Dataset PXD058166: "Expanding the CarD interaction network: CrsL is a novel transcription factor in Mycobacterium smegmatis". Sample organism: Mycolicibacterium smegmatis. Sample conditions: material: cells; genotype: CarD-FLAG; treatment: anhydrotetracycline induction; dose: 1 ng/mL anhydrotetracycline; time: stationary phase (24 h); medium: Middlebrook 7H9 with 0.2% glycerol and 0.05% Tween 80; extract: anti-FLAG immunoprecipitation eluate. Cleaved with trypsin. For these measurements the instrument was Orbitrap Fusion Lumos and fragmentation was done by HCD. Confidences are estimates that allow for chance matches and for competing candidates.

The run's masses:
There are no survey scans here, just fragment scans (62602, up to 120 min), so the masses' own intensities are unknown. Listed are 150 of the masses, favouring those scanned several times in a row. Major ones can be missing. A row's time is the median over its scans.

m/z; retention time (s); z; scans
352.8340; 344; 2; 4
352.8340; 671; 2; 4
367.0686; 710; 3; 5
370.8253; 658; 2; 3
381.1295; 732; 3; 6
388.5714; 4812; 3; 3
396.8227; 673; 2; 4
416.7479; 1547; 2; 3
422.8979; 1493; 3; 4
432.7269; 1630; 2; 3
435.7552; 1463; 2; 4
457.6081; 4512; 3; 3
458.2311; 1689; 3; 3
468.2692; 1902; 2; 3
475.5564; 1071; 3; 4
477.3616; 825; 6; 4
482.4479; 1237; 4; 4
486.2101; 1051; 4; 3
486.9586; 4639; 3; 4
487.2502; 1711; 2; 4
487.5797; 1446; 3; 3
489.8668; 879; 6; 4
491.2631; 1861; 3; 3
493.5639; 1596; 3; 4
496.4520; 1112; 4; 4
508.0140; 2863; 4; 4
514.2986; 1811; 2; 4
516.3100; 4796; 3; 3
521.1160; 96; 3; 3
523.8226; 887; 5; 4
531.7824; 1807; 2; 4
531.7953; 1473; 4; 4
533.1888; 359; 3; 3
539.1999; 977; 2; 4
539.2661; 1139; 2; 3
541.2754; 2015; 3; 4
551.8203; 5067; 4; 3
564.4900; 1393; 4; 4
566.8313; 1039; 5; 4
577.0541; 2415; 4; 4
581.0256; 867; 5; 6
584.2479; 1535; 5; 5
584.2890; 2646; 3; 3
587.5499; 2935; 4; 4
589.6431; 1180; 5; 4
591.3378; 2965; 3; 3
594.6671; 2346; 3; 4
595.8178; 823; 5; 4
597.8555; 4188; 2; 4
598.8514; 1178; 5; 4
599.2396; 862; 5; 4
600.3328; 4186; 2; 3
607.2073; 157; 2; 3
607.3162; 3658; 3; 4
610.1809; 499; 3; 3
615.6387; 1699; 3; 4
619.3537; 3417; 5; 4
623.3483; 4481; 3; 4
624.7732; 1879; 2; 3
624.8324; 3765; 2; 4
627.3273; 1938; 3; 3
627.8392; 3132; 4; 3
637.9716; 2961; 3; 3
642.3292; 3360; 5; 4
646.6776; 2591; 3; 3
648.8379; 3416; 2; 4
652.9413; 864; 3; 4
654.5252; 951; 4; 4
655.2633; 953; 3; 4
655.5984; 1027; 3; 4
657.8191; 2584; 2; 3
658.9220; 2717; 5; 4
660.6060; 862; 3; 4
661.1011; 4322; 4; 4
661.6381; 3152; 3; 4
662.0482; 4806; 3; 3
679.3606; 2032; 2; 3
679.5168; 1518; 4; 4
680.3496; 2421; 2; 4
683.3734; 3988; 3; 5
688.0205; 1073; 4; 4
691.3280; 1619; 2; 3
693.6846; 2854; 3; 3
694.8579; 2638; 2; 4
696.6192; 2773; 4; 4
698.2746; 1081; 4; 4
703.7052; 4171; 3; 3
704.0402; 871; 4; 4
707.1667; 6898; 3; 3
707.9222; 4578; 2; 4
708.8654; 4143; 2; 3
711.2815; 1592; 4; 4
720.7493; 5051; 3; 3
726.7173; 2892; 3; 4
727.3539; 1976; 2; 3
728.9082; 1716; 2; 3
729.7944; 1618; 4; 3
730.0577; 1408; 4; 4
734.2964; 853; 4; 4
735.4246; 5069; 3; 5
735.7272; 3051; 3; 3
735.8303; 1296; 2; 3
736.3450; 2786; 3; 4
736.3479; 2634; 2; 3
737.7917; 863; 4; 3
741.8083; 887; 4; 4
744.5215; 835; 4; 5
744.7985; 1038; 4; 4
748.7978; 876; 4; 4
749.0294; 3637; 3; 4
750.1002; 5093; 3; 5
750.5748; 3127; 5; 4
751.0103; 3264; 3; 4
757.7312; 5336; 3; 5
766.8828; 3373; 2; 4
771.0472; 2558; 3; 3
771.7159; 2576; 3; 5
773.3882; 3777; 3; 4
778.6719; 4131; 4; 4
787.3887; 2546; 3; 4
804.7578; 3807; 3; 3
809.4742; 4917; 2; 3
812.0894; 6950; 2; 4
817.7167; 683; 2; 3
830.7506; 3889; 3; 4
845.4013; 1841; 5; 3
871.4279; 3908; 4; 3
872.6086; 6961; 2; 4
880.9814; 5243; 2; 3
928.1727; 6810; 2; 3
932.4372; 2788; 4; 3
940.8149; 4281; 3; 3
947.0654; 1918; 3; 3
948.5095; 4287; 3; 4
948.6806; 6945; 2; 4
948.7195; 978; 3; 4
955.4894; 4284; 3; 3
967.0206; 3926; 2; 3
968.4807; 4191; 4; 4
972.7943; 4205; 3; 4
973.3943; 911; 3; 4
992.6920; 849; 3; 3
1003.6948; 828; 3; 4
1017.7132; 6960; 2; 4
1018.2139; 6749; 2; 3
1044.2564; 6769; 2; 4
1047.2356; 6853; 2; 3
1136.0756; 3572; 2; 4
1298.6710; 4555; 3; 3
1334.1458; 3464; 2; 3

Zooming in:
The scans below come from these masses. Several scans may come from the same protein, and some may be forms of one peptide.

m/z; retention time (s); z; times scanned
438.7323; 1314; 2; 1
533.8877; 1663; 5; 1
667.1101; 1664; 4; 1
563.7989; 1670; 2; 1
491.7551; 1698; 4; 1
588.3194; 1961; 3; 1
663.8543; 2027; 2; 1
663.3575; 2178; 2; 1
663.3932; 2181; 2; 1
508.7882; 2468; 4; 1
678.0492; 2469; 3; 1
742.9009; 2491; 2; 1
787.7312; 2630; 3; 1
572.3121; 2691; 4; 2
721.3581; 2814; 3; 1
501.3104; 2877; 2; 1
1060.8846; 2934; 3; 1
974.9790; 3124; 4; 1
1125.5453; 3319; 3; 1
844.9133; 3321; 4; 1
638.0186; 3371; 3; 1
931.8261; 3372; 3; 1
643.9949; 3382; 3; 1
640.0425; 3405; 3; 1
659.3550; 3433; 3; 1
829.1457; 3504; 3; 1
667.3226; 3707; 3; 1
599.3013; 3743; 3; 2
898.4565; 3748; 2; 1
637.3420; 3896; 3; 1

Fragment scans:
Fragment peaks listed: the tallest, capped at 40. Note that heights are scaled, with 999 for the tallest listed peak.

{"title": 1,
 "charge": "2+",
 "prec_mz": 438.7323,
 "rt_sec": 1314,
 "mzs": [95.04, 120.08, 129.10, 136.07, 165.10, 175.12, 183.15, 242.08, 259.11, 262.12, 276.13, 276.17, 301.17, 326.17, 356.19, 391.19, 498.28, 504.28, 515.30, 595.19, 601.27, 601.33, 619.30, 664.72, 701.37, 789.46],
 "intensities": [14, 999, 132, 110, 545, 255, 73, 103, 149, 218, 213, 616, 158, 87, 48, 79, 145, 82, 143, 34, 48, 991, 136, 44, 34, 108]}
Rank 1: FQPIDTR
ID confidence: probable, 90%
Explained peaks: 175.12 is y1 | 276.17 is y2 | 391.19 is y3 | 504.28 is y4 | 601.33 is y5 | 301.17 is y5(2+) | 276.13 is b2 | 356.19 is y6-18(2+) | 259.11 is b2-17 | 326.17 is PID internal | 120.08 is immonium F

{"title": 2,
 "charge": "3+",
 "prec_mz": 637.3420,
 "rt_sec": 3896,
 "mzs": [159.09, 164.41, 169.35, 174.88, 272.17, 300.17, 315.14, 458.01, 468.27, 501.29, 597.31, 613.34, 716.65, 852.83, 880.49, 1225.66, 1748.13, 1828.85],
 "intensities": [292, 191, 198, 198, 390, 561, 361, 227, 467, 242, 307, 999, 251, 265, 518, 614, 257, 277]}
Rank 1: IWAGWAPTFGILEHVGR
ID confidence: probable, 90%
Explained peaks: 468.27 is y4 | 597.31 is y5 | 880.49 is y8 | 1225.66 is y11 | 613.34 is y11(2+) | 300.17 is b2 | 272.17 is a2 | 315.14 is WAG internal | 159.09 is immonium W

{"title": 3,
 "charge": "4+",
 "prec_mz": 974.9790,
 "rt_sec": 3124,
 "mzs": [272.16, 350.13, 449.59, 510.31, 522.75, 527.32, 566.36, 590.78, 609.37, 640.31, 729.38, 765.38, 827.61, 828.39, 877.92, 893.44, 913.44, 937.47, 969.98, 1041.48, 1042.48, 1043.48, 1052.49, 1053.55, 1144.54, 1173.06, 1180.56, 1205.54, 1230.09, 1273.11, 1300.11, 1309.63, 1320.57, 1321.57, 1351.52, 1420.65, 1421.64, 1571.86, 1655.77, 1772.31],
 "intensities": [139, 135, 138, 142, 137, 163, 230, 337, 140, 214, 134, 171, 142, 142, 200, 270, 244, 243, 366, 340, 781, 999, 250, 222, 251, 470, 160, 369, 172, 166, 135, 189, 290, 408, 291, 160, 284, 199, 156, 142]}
Rank 1: ATDPRPEVADQVASLGGEYLAVDDSGEVAEVSKTGYAK selected as M+2
ID confidence: probable, 90%
Explained peaks: 1053.55 is y10 | 1655.77 is y16 | 828.39 is y16(2+) | 877.92 is y17(2+) | 913.44 is y18(2+) | 969.98 is y19(2+) | 1144.54 is y22(2+) | 1173.06 is y23(2+) | 1273.11 is y25(2+) | 937.47 is b9 | 1052.49 is b10 | 1180.56 is b11 | 590.78 is b11(2+) | 640.31 is b12(2+) | 1300.11 is y26-17(2+) | 272.16 is ASL internal

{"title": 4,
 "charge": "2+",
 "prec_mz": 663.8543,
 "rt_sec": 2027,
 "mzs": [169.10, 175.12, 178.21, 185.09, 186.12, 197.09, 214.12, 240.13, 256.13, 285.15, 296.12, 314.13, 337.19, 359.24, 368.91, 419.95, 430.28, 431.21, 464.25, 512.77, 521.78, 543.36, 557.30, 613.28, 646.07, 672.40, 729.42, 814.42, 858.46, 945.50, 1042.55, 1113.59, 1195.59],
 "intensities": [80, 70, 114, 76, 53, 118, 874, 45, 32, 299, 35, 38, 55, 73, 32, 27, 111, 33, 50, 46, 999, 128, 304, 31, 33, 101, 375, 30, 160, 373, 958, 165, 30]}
Rank 1: VNAPSEGEIAALR
ID confidence: secure, 99%
Explained peaks: 175.12 is y1 | 359.24 is y3 | 430.28 is y4 | 543.36 is y5 | 672.40 is y6 | 729.42 is y7 | 858.46 is y8 | 945.50 is y9 | 1042.55 is y10 | 521.78 is y10(2+) | 1113.59 is y11 | 557.30 is y11(2+) | 214.12 is b2 | 285.15 is b3 | 464.25 is y9-18(2+) | 512.77 is y10-18(2+) | 197.09 is b2-17 | 186.12 is a2 | 169.10 is AP internal | 185.09 is PS internal | 256.13 is APS internal | 296.12 is PSE-18 internal | 314.13 is PSE internal | 613.28 is PSEGEI internal

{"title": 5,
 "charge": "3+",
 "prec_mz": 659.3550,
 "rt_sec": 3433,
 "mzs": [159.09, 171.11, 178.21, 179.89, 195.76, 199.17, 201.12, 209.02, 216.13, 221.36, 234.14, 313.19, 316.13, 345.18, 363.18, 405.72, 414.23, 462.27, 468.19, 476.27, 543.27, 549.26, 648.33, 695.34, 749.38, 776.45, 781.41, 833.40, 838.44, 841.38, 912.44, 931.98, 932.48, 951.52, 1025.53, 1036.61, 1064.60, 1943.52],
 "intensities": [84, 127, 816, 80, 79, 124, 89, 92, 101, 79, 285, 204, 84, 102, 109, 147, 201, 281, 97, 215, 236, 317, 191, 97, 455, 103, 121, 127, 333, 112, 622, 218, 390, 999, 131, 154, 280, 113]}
Rank 1: IGEIRPDGLIYTVWESK
ID confidence: secure, 99%
Explained peaks: 234.14 is y2 | 363.18 is y3 | 549.26 is y4 | 648.33 is y5 | 749.38 is y6 | 912.44 is y7 | 1025.53 is y8 | 931.98 is y16(2+) | 171.11 is b2 | 781.41 is b7 | 838.44 is b8 | 951.52 is b9 | 476.27 is b9(2+) | 1064.60 is b10 | 216.13 is y2-18 | 345.18 is y3-18 | 1036.61 is a10 | 201.12 is TV internal | 316.13 is WE internal | 159.09 is immonium W | 932.48 is y16(2+)+i

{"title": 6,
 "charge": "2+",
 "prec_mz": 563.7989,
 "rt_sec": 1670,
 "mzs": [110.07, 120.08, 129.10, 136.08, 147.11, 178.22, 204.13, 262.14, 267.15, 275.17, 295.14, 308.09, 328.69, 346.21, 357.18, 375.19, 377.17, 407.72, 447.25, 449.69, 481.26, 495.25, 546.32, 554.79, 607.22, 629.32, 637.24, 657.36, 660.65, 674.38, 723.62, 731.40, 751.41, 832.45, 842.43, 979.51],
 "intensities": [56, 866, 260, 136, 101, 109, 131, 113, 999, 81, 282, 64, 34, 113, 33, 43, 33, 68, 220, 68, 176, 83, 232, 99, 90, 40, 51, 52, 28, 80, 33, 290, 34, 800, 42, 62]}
Rank 1: FFTGQVTAAGK
ID confidence: secure, 99%
Explained peaks: 147.11 is y1 | 204.13 is y2 | 275.17 is y3 | 346.21 is y4 | 447.25 is y5 | 546.32 is y6 | 674.38 is y7 | 731.40 is y8 | 832.45 is y9 | 979.51 is y10 | 295.14 is b2 | 129.10 is y1-18 | 657.36 is y7-17 | 328.69 is y7-18(2+) | 407.72 is y9-18(2+) | 481.26 is y10-18(2+) | 267.15 is a2 | 554.79 is precursor-18(2+) | 120.08 is immonium F

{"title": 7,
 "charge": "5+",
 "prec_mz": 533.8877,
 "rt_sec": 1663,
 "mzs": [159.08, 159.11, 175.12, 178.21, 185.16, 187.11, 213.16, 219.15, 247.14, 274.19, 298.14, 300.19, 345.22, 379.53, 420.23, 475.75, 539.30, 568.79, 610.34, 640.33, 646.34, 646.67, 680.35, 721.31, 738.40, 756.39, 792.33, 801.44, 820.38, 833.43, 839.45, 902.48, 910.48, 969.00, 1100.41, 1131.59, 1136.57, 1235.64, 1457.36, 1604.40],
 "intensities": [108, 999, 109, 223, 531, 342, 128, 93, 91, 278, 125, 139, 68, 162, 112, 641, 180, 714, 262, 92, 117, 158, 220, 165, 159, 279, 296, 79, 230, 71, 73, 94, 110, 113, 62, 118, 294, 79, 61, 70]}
Rank 1: SVLVTGATGTLGHHVVPEATQAGHAVR
ID confidence: secure, 99%
Explained peaks: 175.12 is y1 | 274.19 is y2 | 345.22 is y3 | 539.30 is y5 | 610.34 is y6 | 738.40 is y7 | 839.45 is y8 | 420.23 is y8(2+) | 910.48 is y9 | 1136.57 is y11 | 568.79 is y11(2+) | 379.53 is y11(3+) | 1235.64 is y12 | 833.43 is y16(2+) | 969.00 is y19(2+) | 646.34 is y19(3+) | 756.39 is y23(3+) | 187.11 is b2 | 300.19 is b3 | 159.11 is a2 | 159.08 is TG internal | 185.16 is VL-28 internal | 213.16 is VL internal | 298.14 is PEA internal | 646.67 is y19(3+)+i

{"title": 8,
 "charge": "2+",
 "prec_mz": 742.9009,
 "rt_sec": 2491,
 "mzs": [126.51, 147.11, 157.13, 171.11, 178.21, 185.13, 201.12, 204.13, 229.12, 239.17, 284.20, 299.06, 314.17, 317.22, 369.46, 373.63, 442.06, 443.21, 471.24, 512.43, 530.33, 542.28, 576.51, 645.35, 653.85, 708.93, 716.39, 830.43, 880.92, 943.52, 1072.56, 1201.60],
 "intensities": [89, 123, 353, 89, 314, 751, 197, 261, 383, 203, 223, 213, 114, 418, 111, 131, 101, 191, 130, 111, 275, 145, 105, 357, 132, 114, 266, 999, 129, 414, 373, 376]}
Rank 1: LAVEEINADGGVLGK
ID confidence: secure, 99%
Explained peaks: 147.11 is y1 | 204.13 is y2 | 317.22 is y3 | 530.33 is y6 | 645.35 is y7 | 716.39 is y8 | 830.43 is y9 | 943.52 is y10 | 1072.56 is y11 | 1201.60 is y12 | 185.13 is b2 | 284.20 is b3 | 542.28 is b5 | 157.13 is a2 | 171.11 is AV internal | 201.12 is VE-28 internal | 229.12 is VE internal | 471.24 is VEEI internal

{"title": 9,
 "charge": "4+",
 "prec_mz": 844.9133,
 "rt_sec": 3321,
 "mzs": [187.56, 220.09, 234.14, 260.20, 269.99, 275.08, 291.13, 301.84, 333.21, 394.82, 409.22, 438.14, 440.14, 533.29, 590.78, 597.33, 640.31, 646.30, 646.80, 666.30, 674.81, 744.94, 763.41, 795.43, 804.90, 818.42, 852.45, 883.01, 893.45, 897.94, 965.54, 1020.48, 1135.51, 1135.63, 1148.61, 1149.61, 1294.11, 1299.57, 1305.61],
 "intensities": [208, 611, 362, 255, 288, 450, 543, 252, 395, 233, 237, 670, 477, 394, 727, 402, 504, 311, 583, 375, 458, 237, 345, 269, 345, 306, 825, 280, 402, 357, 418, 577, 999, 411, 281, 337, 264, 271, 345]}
Rank 1: ATDPRPEVADQVASLGGEYLAVDDSGEVAEVSK selected as M+2
ID confidence: probable, 90%
Explained peaks: 234.14 is y2 | 333.21 is y3 | 533.29 is y5 | 818.42 is y8 | 1020.48 is y10 | 1135.51 is y11 | 1305.61 is y13 | 590.78 is b11(2+) | 640.31 is b12(2+)

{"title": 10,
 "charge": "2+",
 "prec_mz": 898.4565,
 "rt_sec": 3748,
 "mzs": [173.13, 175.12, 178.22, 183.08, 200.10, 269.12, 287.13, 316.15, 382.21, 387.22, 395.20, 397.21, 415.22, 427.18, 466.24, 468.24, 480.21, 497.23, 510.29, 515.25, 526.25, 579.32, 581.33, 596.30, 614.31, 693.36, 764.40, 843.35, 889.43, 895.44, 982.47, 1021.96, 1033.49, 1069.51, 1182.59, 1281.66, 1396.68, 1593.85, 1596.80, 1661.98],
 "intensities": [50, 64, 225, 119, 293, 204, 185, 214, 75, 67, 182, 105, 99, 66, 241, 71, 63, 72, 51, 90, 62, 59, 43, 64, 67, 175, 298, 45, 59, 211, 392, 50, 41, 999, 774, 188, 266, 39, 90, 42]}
Rank 1: AQSLDVLSSMANIAGYR
ID confidence: secure, 99%
Explained peaks: 175.12 is y1 | 395.20 is y3 | 466.24 is y4 | 579.32 is y5 | 693.36 is y6 | 764.40 is y7 | 895.44 is y8 | 982.47 is y9 | 1069.51 is y10 | 1182.59 is y11 | 1281.66 is y12 | 1396.68 is y13 | 1596.80 is y15 | 200.10 is b2 | 287.13 is b3 | 515.25 is b5 | 614.31 is b6 | 526.25 is y10-18(2+) | 183.08 is b2-17 | 269.12 is b3-18 | 382.21 is b4-18 | 497.23 is b5-18 | 596.30 is b6-18 | 316.15 is SLD internal | 387.22 is VLSS internal | 415.22 is SLDV internal

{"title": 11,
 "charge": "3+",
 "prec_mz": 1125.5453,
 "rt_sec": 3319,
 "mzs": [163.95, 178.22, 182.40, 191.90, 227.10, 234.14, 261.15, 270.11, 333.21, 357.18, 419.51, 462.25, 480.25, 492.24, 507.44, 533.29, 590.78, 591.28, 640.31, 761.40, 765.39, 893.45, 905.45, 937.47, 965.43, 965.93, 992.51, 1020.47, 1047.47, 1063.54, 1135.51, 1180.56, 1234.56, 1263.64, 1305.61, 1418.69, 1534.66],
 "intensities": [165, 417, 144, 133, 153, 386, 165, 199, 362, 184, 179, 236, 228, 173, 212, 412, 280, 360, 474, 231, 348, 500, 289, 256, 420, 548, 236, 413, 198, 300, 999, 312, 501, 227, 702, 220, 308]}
Rank 1: ATDPRPEVADQVASLGGEYLAVDDSGEVAEVSK
ID confidence: probable, 90%
Explained peaks: 234.14 is y2 | 333.21 is y3 | 462.25 is y4 | 533.29 is y5 | 761.40 is y7 | 905.45 is y9 | 1020.47 is y10 | 1135.51 is y11 | 1234.56 is y12 | 1305.61 is y13 | 1418.69 is y14 | 937.47 is b9 | 1180.56 is b11 | 590.78 is b11(2+) | 640.31 is b12(2+) | 270.11 is b3-18 | 227.10 is PE internal | 357.18 is LGGE internal | 480.25 is PRPE internal | 591.28 is b11(2+)+i

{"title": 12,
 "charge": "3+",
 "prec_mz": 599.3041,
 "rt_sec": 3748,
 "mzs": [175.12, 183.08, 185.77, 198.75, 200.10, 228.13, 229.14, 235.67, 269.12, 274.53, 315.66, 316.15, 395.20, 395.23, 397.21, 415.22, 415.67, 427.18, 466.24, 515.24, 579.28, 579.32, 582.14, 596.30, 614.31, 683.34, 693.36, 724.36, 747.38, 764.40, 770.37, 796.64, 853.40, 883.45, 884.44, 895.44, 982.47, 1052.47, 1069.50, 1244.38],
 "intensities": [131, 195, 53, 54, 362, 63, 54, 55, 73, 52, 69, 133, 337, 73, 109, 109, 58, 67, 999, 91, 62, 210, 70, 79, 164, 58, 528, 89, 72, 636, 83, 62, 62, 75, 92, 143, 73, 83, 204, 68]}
Same neutral mass as scan 10, in a different charge state and at about the same time. Shared peaks include that scan's y3, y4, y5, y6, y7, y8, y9 and y10.
Rank 1: AQSLDVLSSMANIAGYR
ID confidence: secure, 99%
Explained peaks: 175.12 is y1 | 395.20 is y3 | 466.24 is y4 | 579.32 is y5 | 693.36 is y6 | 764.40 is y7 | 895.44 is y8 | 982.47 is y9 | 1069.50 is y10 | 200.10 is b2 | 515.24 is b5 | 614.31 is b6 | 747.38 is y7-17 | 1052.47 is y10-17 | 183.08 is b2-17 | 269.12 is b3-18 | 596.30 is b6-18 | 883.45 is b9-18 | 884.44 is b9-17 | 316.15 is SLD internal | 415.22 is SLDV internal

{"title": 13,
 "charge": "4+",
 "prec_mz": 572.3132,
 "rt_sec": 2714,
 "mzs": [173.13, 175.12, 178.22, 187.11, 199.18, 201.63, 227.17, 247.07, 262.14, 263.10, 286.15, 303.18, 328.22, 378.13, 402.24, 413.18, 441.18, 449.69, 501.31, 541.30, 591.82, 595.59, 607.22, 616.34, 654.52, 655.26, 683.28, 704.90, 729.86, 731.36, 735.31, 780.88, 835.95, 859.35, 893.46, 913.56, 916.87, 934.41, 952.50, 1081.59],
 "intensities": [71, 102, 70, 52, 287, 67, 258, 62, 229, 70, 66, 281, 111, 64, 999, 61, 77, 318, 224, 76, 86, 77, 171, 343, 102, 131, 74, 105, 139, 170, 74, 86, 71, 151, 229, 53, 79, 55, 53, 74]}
Rank 1: LLTPEKDGKVVLDFDDVVQR
ID confidence: probable, 90%
Explained peaks: 175.12 is y1 | 303.18 is y2 | 402.24 is y3 | 201.63 is y3(2+) | 501.31 is y4 | 616.34 is y5 | 731.36 is y6 | 227.17 is b2 | 328.22 is b3 | 704.90 is b13(2+) | 835.95 is b15(2+) | 893.46 is b16(2+) | 286.15 is y2-17 | 199.18 is a2 | 263.10 is DF internal | 378.13 is DFD internal

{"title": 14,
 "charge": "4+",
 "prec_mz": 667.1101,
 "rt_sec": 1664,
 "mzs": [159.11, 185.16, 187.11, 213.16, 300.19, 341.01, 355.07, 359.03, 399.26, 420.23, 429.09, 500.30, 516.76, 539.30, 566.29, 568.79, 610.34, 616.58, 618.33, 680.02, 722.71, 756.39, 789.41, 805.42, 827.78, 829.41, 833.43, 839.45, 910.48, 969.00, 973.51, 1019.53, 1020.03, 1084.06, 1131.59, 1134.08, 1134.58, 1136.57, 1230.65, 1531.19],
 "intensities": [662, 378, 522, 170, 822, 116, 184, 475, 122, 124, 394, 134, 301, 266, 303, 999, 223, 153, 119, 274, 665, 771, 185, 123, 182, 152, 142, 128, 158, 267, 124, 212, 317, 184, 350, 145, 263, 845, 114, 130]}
Same neutral mass as scan 7, at another charge and at about the same time. Recurring here: scan 7's y8, y8(2+), y9, y11, y11(2+), y16(2+), y19(2+) and y23(3+).
Rank 1: SVLVTGATGTLGHHVVPEATQAGHAVR
ID confidence: secure, 99%
Explained peaks: 539.30 is y5 | 610.34 is y6 | 839.45 is y8 | 420.23 is y8(2+) | 910.48 is y9 | 1136.57 is y11 | 568.79 is y11(2+) | 618.33 is y12(2+) | 833.43 is y16(2+) | 969.00 is y19(2+) | 1019.53 is y20(2+) | 680.02 is y20(3+) | 722.71 is y22(3+) | 1134.08 is y23(2+) | 756.39 is y23(3+) | 789.41 is y24(3+) | 187.11 is b2 | 300.19 is b3 | 399.26 is b4 | 500.30 is b5 | 1020.03 is b21-17(2+) | 1084.06 is b23-17(2+) | 159.11 is a2 | 185.16 is VL-28 internal | 213.16 is VL internal | 1134.58 is y23(2+)+i

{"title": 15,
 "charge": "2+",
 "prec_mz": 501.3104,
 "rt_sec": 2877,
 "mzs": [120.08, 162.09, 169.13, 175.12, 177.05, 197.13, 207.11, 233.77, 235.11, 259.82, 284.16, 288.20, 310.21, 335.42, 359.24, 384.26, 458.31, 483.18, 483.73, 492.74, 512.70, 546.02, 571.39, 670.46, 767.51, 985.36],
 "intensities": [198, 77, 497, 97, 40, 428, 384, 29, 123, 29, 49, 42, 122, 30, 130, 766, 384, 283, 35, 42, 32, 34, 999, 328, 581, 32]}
Rank 1: FSPVLVALR
ID confidence: secure, 99%
Explained peaks: 175.12 is y1 | 288.20 is y2 | 359.24 is y3 | 458.31 is y4 | 571.39 is y5 | 670.46 is y6 | 767.51 is y7 | 384.26 is y7(2+) | 235.11 is b2 | 207.11 is a2 | 169.13 is PV-28 internal | 197.13 is PV internal | 284.16 is SPV internal | 310.21 is PVL internal | 120.08 is immonium F

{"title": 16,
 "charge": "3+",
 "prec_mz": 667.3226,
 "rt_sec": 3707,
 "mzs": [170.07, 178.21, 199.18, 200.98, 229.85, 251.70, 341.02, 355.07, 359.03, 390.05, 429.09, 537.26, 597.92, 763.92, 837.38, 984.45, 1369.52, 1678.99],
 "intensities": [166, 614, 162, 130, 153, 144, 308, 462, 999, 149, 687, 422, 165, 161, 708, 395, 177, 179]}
Rank 1: LISSDC[+57.0215]VAAVFGGWTSSSR
ID confidence: uncertain, 60%
Explained peaks: 537.26 is y5 | 837.38 is y8 | 984.45 is y9 | 199.18 is a2

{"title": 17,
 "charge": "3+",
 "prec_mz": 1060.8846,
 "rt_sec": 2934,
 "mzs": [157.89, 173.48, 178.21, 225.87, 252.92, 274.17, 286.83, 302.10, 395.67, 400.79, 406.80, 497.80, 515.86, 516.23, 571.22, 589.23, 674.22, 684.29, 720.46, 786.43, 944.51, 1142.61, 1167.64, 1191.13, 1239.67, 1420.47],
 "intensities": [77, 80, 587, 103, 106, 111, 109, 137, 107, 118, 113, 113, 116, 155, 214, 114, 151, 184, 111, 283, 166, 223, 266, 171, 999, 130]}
Rank 1: DGEITWPPPPVQVSAAPAAQPAAAAPGVKEEK selected as M+1
ID confidence: uncertain, 60%
Explained peaks: 786.43 is y7 | 1167.64 is y12 | 1142.61 is y24(2+) | 1191.13 is y25(2+) | 1239.67 is y26(2+) | 302.10 is b3 | 516.23 is b5 | 684.29 is b6-18

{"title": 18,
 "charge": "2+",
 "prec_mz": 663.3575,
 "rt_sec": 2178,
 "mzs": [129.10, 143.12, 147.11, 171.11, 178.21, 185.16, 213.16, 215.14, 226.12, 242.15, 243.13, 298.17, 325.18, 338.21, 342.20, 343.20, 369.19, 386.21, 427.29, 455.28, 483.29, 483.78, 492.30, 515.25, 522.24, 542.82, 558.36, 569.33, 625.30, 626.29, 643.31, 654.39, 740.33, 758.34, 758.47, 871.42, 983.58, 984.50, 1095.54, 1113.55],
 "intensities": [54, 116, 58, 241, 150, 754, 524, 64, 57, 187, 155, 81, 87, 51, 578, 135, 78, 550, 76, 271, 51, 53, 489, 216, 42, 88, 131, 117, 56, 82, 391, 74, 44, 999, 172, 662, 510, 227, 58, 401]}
Rank 1: LVELIDQEPGGR
ID confidence: secure, 99%
Explained peaks: 386.21 is y4 | 515.25 is y5 | 643.31 is y6 | 758.34 is y7 | 871.42 is y8 | 984.50 is y9 | 1113.55 is y10 | 213.16 is b2 | 342.20 is b3 | 455.28 is b4 | 369.19 is y4-17 | 625.30 is y6-18 | 626.29 is y6-17 | 740.33 is y7-18 | 1095.54 is y10-18 | 185.16 is a2 | 427.29 is a4 | 215.14 is EL-28 internal | 243.13 is EL internal
Further peaks fit a co-eluting peptide: VAATPQTVGQILK, charge 2, m/z 663.39; its peaks: 147.11 is y1 | 171.11 is b2 | 242.15 is b3 | 558.36 is y5 | 758.47 is y7 | 983.58 is y9

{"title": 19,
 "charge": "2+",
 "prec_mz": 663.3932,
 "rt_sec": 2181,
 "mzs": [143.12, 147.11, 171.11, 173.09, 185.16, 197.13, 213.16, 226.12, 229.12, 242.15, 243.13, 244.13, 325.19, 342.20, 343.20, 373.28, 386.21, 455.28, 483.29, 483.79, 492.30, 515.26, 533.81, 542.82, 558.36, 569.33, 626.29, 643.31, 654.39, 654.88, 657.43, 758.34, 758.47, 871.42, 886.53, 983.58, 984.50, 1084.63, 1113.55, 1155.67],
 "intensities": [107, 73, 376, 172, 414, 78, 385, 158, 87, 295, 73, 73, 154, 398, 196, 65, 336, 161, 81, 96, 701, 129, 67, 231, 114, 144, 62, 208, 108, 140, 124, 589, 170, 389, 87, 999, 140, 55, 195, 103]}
Rank 1: VAATPQTVGQILK
ID confidence: secure, 99%
Explained peaks: 147.11 is y1 | 373.28 is y3 | 558.36 is y5 | 657.43 is y6 | 758.47 is y7 | 886.53 is y8 | 983.58 is y9 | 492.30 is y9(2+) | 1084.63 is y10 | 542.82 is y10(2+) | 1155.67 is y11 | 171.11 is b2 | 242.15 is b3 | 343.20 is b4 | 483.29 is y9-18(2+) | 483.79 is y9-17(2+) | 533.81 is y10-18(2+) | 569.33 is y11-18(2+) | 325.19 is b4-18 | 143.12 is a2 | 654.39 is precursor-18(2+) | 173.09 is AT internal | 226.12 is PQ internal | 244.13 is AAT internal | 654.88 is precursor-18(2+)+i
Further peaks fit a co-eluting peptide: LVELIDQEPGGR, charge 2, m/z 663.36; its peaks: 213.16 is b2 | 342.20 is b3 | 386.21 is y4 | 455.28 is b4 | 515.26 is y5 | 643.31 is y6 | 758.34 is y7 | 871.42 is y8 | 984.50 is y9 | 1113.55 is y10

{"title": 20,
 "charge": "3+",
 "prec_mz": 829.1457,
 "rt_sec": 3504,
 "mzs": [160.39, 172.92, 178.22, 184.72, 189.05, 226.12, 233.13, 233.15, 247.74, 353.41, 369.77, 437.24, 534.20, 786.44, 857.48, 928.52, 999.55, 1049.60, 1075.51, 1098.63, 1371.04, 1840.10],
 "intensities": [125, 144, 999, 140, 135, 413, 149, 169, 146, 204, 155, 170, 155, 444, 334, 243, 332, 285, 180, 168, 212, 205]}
Rank 1: LRAPVVTSPQPQLVAAAGAALLADR
ID confidence: probable, 90%
Explained peaks: 786.44 is y8 | 857.48 is y9 | 928.52 is y10 | 999.55 is y11 | 1098.63 is y12 | 1049.60 is b10

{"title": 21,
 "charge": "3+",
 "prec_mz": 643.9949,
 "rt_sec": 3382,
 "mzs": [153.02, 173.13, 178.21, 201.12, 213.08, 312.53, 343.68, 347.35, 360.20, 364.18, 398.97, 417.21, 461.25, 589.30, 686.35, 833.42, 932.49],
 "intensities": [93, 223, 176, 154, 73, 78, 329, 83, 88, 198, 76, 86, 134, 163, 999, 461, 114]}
Rank 1: SLYLVGSDYVFPQTANR
ID confidence: secure, 99%
Explained peaks: 360.20 is y3 | 461.25 is y4 | 589.30 is y5 | 686.35 is y6 | 343.68 is y6(2+) | 833.42 is y7 | 417.21 is y7(2+) | 932.49 is y8 | 201.12 is b2 | 364.18 is b3 | 173.13 is a2

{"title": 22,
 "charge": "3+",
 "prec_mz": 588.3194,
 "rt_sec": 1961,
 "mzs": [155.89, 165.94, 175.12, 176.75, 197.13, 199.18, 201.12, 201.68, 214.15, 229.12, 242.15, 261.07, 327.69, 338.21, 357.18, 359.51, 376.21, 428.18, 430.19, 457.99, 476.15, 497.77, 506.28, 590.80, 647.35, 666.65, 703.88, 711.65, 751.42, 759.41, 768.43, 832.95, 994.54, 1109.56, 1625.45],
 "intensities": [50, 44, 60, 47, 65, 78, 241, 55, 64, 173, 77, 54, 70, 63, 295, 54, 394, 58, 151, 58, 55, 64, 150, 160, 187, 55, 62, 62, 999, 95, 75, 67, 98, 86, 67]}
Rank 1: VEQLLADSGVPHTIQR
ID confidence: secure, 99%
Explained peaks: 175.12 is y1 | 327.69 is y5(2+) | 751.42 is y6 | 376.21 is y6(2+) | 994.54 is y9 | 497.77 is y9(2+) | 590.80 is y11(2+) | 647.35 is y12(2+) | 703.88 is y13(2+) | 229.12 is b2 | 357.18 is b3 | 759.41 is y14-17(2+) | 201.12 is a2 | 197.13 is VP internal | 214.15 is QL-28 internal | 242.15 is QL internal

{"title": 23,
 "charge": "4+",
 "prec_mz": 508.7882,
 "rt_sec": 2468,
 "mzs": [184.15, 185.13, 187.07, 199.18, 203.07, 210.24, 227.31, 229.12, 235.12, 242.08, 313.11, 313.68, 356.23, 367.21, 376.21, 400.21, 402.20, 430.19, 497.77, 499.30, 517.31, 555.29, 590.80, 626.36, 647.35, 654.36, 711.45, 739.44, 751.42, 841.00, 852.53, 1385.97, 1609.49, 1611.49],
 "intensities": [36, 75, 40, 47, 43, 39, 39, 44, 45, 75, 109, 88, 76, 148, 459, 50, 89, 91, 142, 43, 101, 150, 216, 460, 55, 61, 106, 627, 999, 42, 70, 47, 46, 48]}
Relative to scan 22, the neutral mass is about 269.19 Da heavier. Shared peaks include that scan's y6, y6(2+), y9(2+), y11(2+) and y12(2+). Shifted by that mass: that scan's b3 to 626.36 (b5 here).
Rank 1: LRVEQLLADSGVPHTIQR
ID confidence: probable, 90%
Explained peaks: 517.31 is y4 | 654.36 is y5 | 751.42 is y6 | 376.21 is y6(2+) | 497.77 is y9(2+) | 555.29 is y10(2+) | 590.80 is y11(2+) | 647.35 is y12(2+) | 626.36 is b5 | 313.68 is b5(2+) | 739.44 is b6 | 852.53 is b7 | 367.21 is y6-18(2+) | 711.45 is a6 | 185.13 is LA internal | 187.07 is AD internal | 203.07 is DS internal | 229.12 is VE internal | 235.12 is PH internal

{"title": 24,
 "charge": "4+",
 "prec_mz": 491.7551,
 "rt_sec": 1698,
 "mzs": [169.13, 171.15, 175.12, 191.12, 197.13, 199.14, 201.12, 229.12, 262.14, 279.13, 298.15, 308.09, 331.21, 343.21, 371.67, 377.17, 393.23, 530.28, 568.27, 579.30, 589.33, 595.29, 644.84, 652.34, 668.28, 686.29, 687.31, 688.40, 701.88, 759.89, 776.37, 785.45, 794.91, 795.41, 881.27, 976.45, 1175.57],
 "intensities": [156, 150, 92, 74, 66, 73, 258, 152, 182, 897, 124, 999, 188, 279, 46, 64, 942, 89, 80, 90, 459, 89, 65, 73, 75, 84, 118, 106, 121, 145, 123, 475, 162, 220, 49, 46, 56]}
Rank 1: VEFADVSRPGTPLHDPAR
ID confidence: probable, 90%
Explained peaks: 175.12 is y1 | 343.21 is y3 | 595.29 is y5 | 298.15 is y5(2+) | 652.34 is y12(2+) | 701.88 is y13(2+) | 794.91 is y15(2+) | 530.28 is y15(3+) | 579.30 is y16(3+) | 229.12 is b2 | 201.12 is a2 | 795.41 is y15(2+)+i

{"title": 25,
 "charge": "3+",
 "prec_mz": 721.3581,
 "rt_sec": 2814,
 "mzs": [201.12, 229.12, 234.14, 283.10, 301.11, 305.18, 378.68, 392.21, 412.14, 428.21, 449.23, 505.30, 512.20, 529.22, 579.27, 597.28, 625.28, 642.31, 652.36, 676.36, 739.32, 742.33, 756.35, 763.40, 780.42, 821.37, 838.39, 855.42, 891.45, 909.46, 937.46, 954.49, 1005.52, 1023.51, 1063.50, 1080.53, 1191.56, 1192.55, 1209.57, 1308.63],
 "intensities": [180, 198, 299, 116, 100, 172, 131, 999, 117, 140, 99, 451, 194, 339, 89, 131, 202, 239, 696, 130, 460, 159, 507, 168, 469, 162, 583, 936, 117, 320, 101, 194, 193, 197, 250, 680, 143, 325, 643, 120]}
Rank 1: no reliable match
Some peaks fit a peptide that may have been co-isolated: LGEDNINVVEGNEQFISASK, charge 3, m/z 721.69; its peaks: 234.14 is y2 | 305.18 is y3 | 392.21 is y4 | 505.30 is y5 | 529.22 is b5 | 642.31 is b6 | 652.36 is y6 | 756.35 is b7 | 780.42 is y7 | 855.42 is b8 | 909.46 is y8 | 954.49 is b9 | 1023.51 is y9 | 1080.53 is y10 | 1209.57 is y11 | 1308.63 is y12

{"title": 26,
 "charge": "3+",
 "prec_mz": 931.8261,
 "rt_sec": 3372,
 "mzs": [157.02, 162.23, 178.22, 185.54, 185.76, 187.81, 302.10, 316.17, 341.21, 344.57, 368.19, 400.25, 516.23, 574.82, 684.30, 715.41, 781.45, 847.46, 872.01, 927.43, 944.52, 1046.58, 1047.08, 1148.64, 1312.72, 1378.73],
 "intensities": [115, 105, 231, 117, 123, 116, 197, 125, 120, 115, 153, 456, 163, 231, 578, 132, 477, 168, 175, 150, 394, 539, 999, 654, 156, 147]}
Rank 1: DGEITWPPPPVQVSAAPAAQPAAAAPGVK
ID confidence: uncertain, 60%
Explained peaks: 400.25 is y4 | 781.45 is y9 | 1148.64 is y13 | 574.82 is y13(2+) | 1046.58 is y23(2+) | 302.10 is b3 | 516.23 is b5 | 684.30 is b6-18 | 368.19 is PAAQ internal | 1047.08 is y23(2+)+i

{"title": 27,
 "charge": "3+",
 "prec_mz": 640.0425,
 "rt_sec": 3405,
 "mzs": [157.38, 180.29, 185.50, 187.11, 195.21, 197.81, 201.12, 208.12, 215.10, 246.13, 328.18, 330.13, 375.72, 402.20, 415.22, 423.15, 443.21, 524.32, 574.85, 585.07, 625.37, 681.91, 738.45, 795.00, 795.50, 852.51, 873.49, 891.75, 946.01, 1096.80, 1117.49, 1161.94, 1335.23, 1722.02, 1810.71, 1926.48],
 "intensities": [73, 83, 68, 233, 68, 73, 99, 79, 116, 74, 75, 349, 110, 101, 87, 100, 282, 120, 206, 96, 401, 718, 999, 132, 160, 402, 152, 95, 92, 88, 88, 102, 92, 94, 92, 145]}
Rank 1: DVDIIITTALIPGRPAPR
ID confidence: probable, 90%
Explained peaks: 375.72 is y7(2+) | 524.32 is y10(2+) | 574.85 is y11(2+) | 625.37 is y12(2+) | 681.91 is y13(2+) | 738.45 is y14(2+) | 795.00 is y15(2+) | 852.51 is y16(2+) | 215.10 is b2 | 330.13 is b3 | 443.21 is b4 | 187.11 is a2 | 415.22 is a4 | 795.50 is y15(2+)+i

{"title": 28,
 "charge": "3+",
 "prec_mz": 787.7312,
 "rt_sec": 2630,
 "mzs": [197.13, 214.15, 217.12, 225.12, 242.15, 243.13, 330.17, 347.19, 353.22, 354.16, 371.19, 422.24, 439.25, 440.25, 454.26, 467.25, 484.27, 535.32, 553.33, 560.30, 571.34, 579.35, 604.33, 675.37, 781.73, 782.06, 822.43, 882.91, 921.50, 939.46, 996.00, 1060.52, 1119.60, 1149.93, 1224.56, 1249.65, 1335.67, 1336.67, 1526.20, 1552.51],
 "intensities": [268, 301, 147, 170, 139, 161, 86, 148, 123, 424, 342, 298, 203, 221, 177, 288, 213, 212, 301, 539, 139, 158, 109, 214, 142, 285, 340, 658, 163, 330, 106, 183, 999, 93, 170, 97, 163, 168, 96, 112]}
Rank 1: QIELIGEDGASEPTVFAEKAEK
ID confidence: secure, 99%
Explained peaks: 347.19 is y3 | 604.33 is y5 | 675.37 is y6 | 822.43 is y7 | 921.50 is y8 | 1119.60 is y10 | 560.30 is y10(2+) | 1335.67 is y12 | 882.91 is y17(2+) | 939.46 is y18(2+) | 996.00 is y19(2+) | 1060.52 is y20(2+) | 242.15 is b2 | 371.19 is b3 | 484.27 is b4 | 330.17 is y3-17 | 225.12 is b2-17 | 354.16 is b3-17 | 467.25 is b4-17 | 579.35 is b5-18 | 1224.56 is b12-18 | 214.15 is a2 | 781.73 is precursor-18(3+) | 782.06 is precursor-17(3+) | 243.13 is IE internal | 1336.67 is y12+i

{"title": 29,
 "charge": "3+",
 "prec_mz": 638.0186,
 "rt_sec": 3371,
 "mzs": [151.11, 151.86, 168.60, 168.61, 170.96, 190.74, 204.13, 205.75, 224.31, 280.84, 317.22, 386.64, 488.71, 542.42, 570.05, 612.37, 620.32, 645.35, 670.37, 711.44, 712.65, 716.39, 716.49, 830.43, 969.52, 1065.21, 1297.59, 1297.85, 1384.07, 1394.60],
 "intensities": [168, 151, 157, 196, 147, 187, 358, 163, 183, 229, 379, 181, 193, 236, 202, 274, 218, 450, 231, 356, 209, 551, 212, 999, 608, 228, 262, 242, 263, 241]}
Against scan 8, the neutral mass is about 427.25 Da heavier. The peaks in common include that scan's y2, y3, y7, y8 and y9. Shifted by that mass: scan 8's b2 to 612.37 (b6 here), b3 to 711.44 (b7 here), b5 to 969.52 (b9 here).
Rank 1: DAIKLAVEEINADGGVLGK
ID confidence: probable, 90%
Explained peaks: 204.13 is y2 | 317.22 is y3 | 645.35 is y7 | 716.39 is y8 | 830.43 is y9 | 612.37 is b6 | 711.44 is b7 | 969.52 is b9

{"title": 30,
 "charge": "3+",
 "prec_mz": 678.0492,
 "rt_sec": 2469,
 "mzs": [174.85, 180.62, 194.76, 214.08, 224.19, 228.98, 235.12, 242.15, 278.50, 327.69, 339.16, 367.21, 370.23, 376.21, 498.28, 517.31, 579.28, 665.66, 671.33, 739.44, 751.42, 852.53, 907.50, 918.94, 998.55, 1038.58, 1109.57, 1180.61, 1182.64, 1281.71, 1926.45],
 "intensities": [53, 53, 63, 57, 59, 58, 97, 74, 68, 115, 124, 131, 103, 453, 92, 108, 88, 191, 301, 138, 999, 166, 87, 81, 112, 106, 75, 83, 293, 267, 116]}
Same neutral mass as scan 23, at another charge and at about the same time. The peaks in common include scan 23's b6, b7, y4, y6 and y6(2+).
Rank 1: LRVEQLLADSGVPHTIQR
ID confidence: secure, 99%
Explained peaks: 517.31 is y4 | 327.69 is y5(2+) | 751.42 is y6 | 376.21 is y6(2+) | 907.50 is y8 | 1109.57 is y10 | 1180.61 is y11 | 739.44 is b6 | 370.23 is b6(2+) | 852.53 is b7 | 1038.58 is b9 | 1182.64 is b11 | 1281.71 is b12 | 367.21 is y6-18(2+) | 235.12 is PH internal | 242.15 is QL internal

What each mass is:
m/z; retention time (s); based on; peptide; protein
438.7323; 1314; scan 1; FQPIDTR; NAD(P)-binding domain-containing protein (I7GE98)
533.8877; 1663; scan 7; SVLVTGATGTLGHHVVPEATQAGHAVR; NAD(P)-binding domain-containing protein (I7GE98)
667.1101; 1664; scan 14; SVLVTGATGTLGHHVVPEATQAGHAVR; NAD(P)-binding domain-containing protein (I7GE98)
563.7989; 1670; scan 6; FFTGQVTAAGK; NAD(P) transhydrogenase subunit alpha (I7FCH0)
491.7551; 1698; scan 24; VEFADVSRPGTPLHDPAR; Putative gluconeogenesis factor (I7G8D5)
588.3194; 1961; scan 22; VEQLLADSGVPHTIQR; NAD(P)-binding domain-containing protein (I7GE98)
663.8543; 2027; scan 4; VNAPSEGEIAALR; NAD(P) transhydrogenase subunit alpha (I7FCH0)
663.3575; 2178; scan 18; LVELIDQEPGGR; NAD(P)-binding domain-containing protein (I7GE98)
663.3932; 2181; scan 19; VAATPQTVGQILK; NAD(P) transhydrogenase subunit alpha (I7FCH0)
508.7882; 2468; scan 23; LRVEQLLADSGVPHTIQR; NAD(P)-binding domain-containing protein (I7GE98)
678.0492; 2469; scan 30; LRVEQLLADSGVPHTIQR; NAD(P)-binding domain-containing protein (I7GE98)
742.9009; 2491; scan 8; LAVEEINADGGVLGK; Extracellular ligand-binding receptor (I7G843)
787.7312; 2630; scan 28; QIELIGEDGASEPTVFAEKAEK; Extracellular ligand-binding receptor (I7G843)
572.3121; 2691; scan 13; LLTPEKDGKVVLDFDDVVQR; NAD(P) transhydrogenase subunit alpha (I7FCH0)
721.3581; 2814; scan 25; unknown; -
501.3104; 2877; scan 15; FSPVLVALR; NAD(P)-binding domain-containing protein (I7GE98)
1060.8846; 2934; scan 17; DGEITWPPPPVQVSAAPAAQPAAAAPGVKEEK selected as M+1 (uncertain); NAD(P) transhydrogenase subunit alpha (I7FCH0), if the peptide is right
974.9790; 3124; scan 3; ATDPRPEVADQVASLGGEYLAVDDSGEVAEVSKTGYAK selected as M+2; NAD(P) transhydrogenase subunit alpha (I7FCH0)
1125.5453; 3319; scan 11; ATDPRPEVADQVASLGGEYLAVDDSGEVAEVSK; NAD(P) transhydrogenase subunit alpha (I7FCH0)
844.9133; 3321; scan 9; ATDPRPEVADQVASLGGEYLAVDDSGEVAEVSK selected as M+2; NAD(P) transhydrogenase subunit alpha (I7FCH0)
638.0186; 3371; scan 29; DAIKLAVEEINADGGVLGK; Extracellular ligand-binding receptor (I7G843)
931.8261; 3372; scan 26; DGEITWPPPPVQVSAAPAAQPAAAAPGVK (uncertain); NAD(P) transhydrogenase subunit alpha (I7FCH0), if the peptide is right
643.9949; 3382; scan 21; SLYLVGSDYVFPQTANR; Extracellular ligand-binding receptor (I7G843)
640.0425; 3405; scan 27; DVDIIITTALIPGRPAPR; NAD(P) transhydrogenase subunit alpha (I7FCH0)
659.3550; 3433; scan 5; IGEIRPDGLIYTVWESK; Extracellular ligand-binding receptor (I7G843)
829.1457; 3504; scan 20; LRAPVVTSPQPQLVAAAGAALLADR; Molecular chaperone (A0QQB2)
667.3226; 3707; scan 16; LISSDC[+57.0215]VAAVFGGWTSSSR (uncertain); Extracellular ligand-binding receptor (I7G843), if the peptide is right
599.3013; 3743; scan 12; AQSLDVLSSMANIAGYR; NAD(P) transhydrogenase subunit alpha (I7FCH0)
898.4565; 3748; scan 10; AQSLDVLSSMANIAGYR; NAD(P) transhydrogenase subunit alpha (I7FCH0)
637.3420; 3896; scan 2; IWAGWAPTFGILEHVGR; Peptidase (I7G2T3)

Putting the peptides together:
- Scans 1, 7, 14, 15, 18, 22, 23 and 30: 6 peptides of NAD(P)-binding domain-containing protein (MSMEI_5350, I7GE98). These scans cover residues 7-33, 120-137, 154-162, 166-172 and 178-189 of its 256 residues.
- Scans 3, 4, 6, 9, 10, 11, 12, 13, 19 and 27: 8 peptides of NAD(P) transhydrogenase subunit alpha (MSMEI_0106, I7FCH0). These scans cover residues 16-28, 72-84, 124-140, 152-162, 193-230, 250-267 and 339-358 of its 513 residues. Scans 17 and 26 may belong here too.
- Scans 5, 8, 21, 28 and 29: 5 peptides of Extracellular ligand-binding receptor (MSMEI_2907, I7G843). These scans cover residues 74-114, 187-203 and 386-402 of its 422 residues. Scan 16 may belong here too.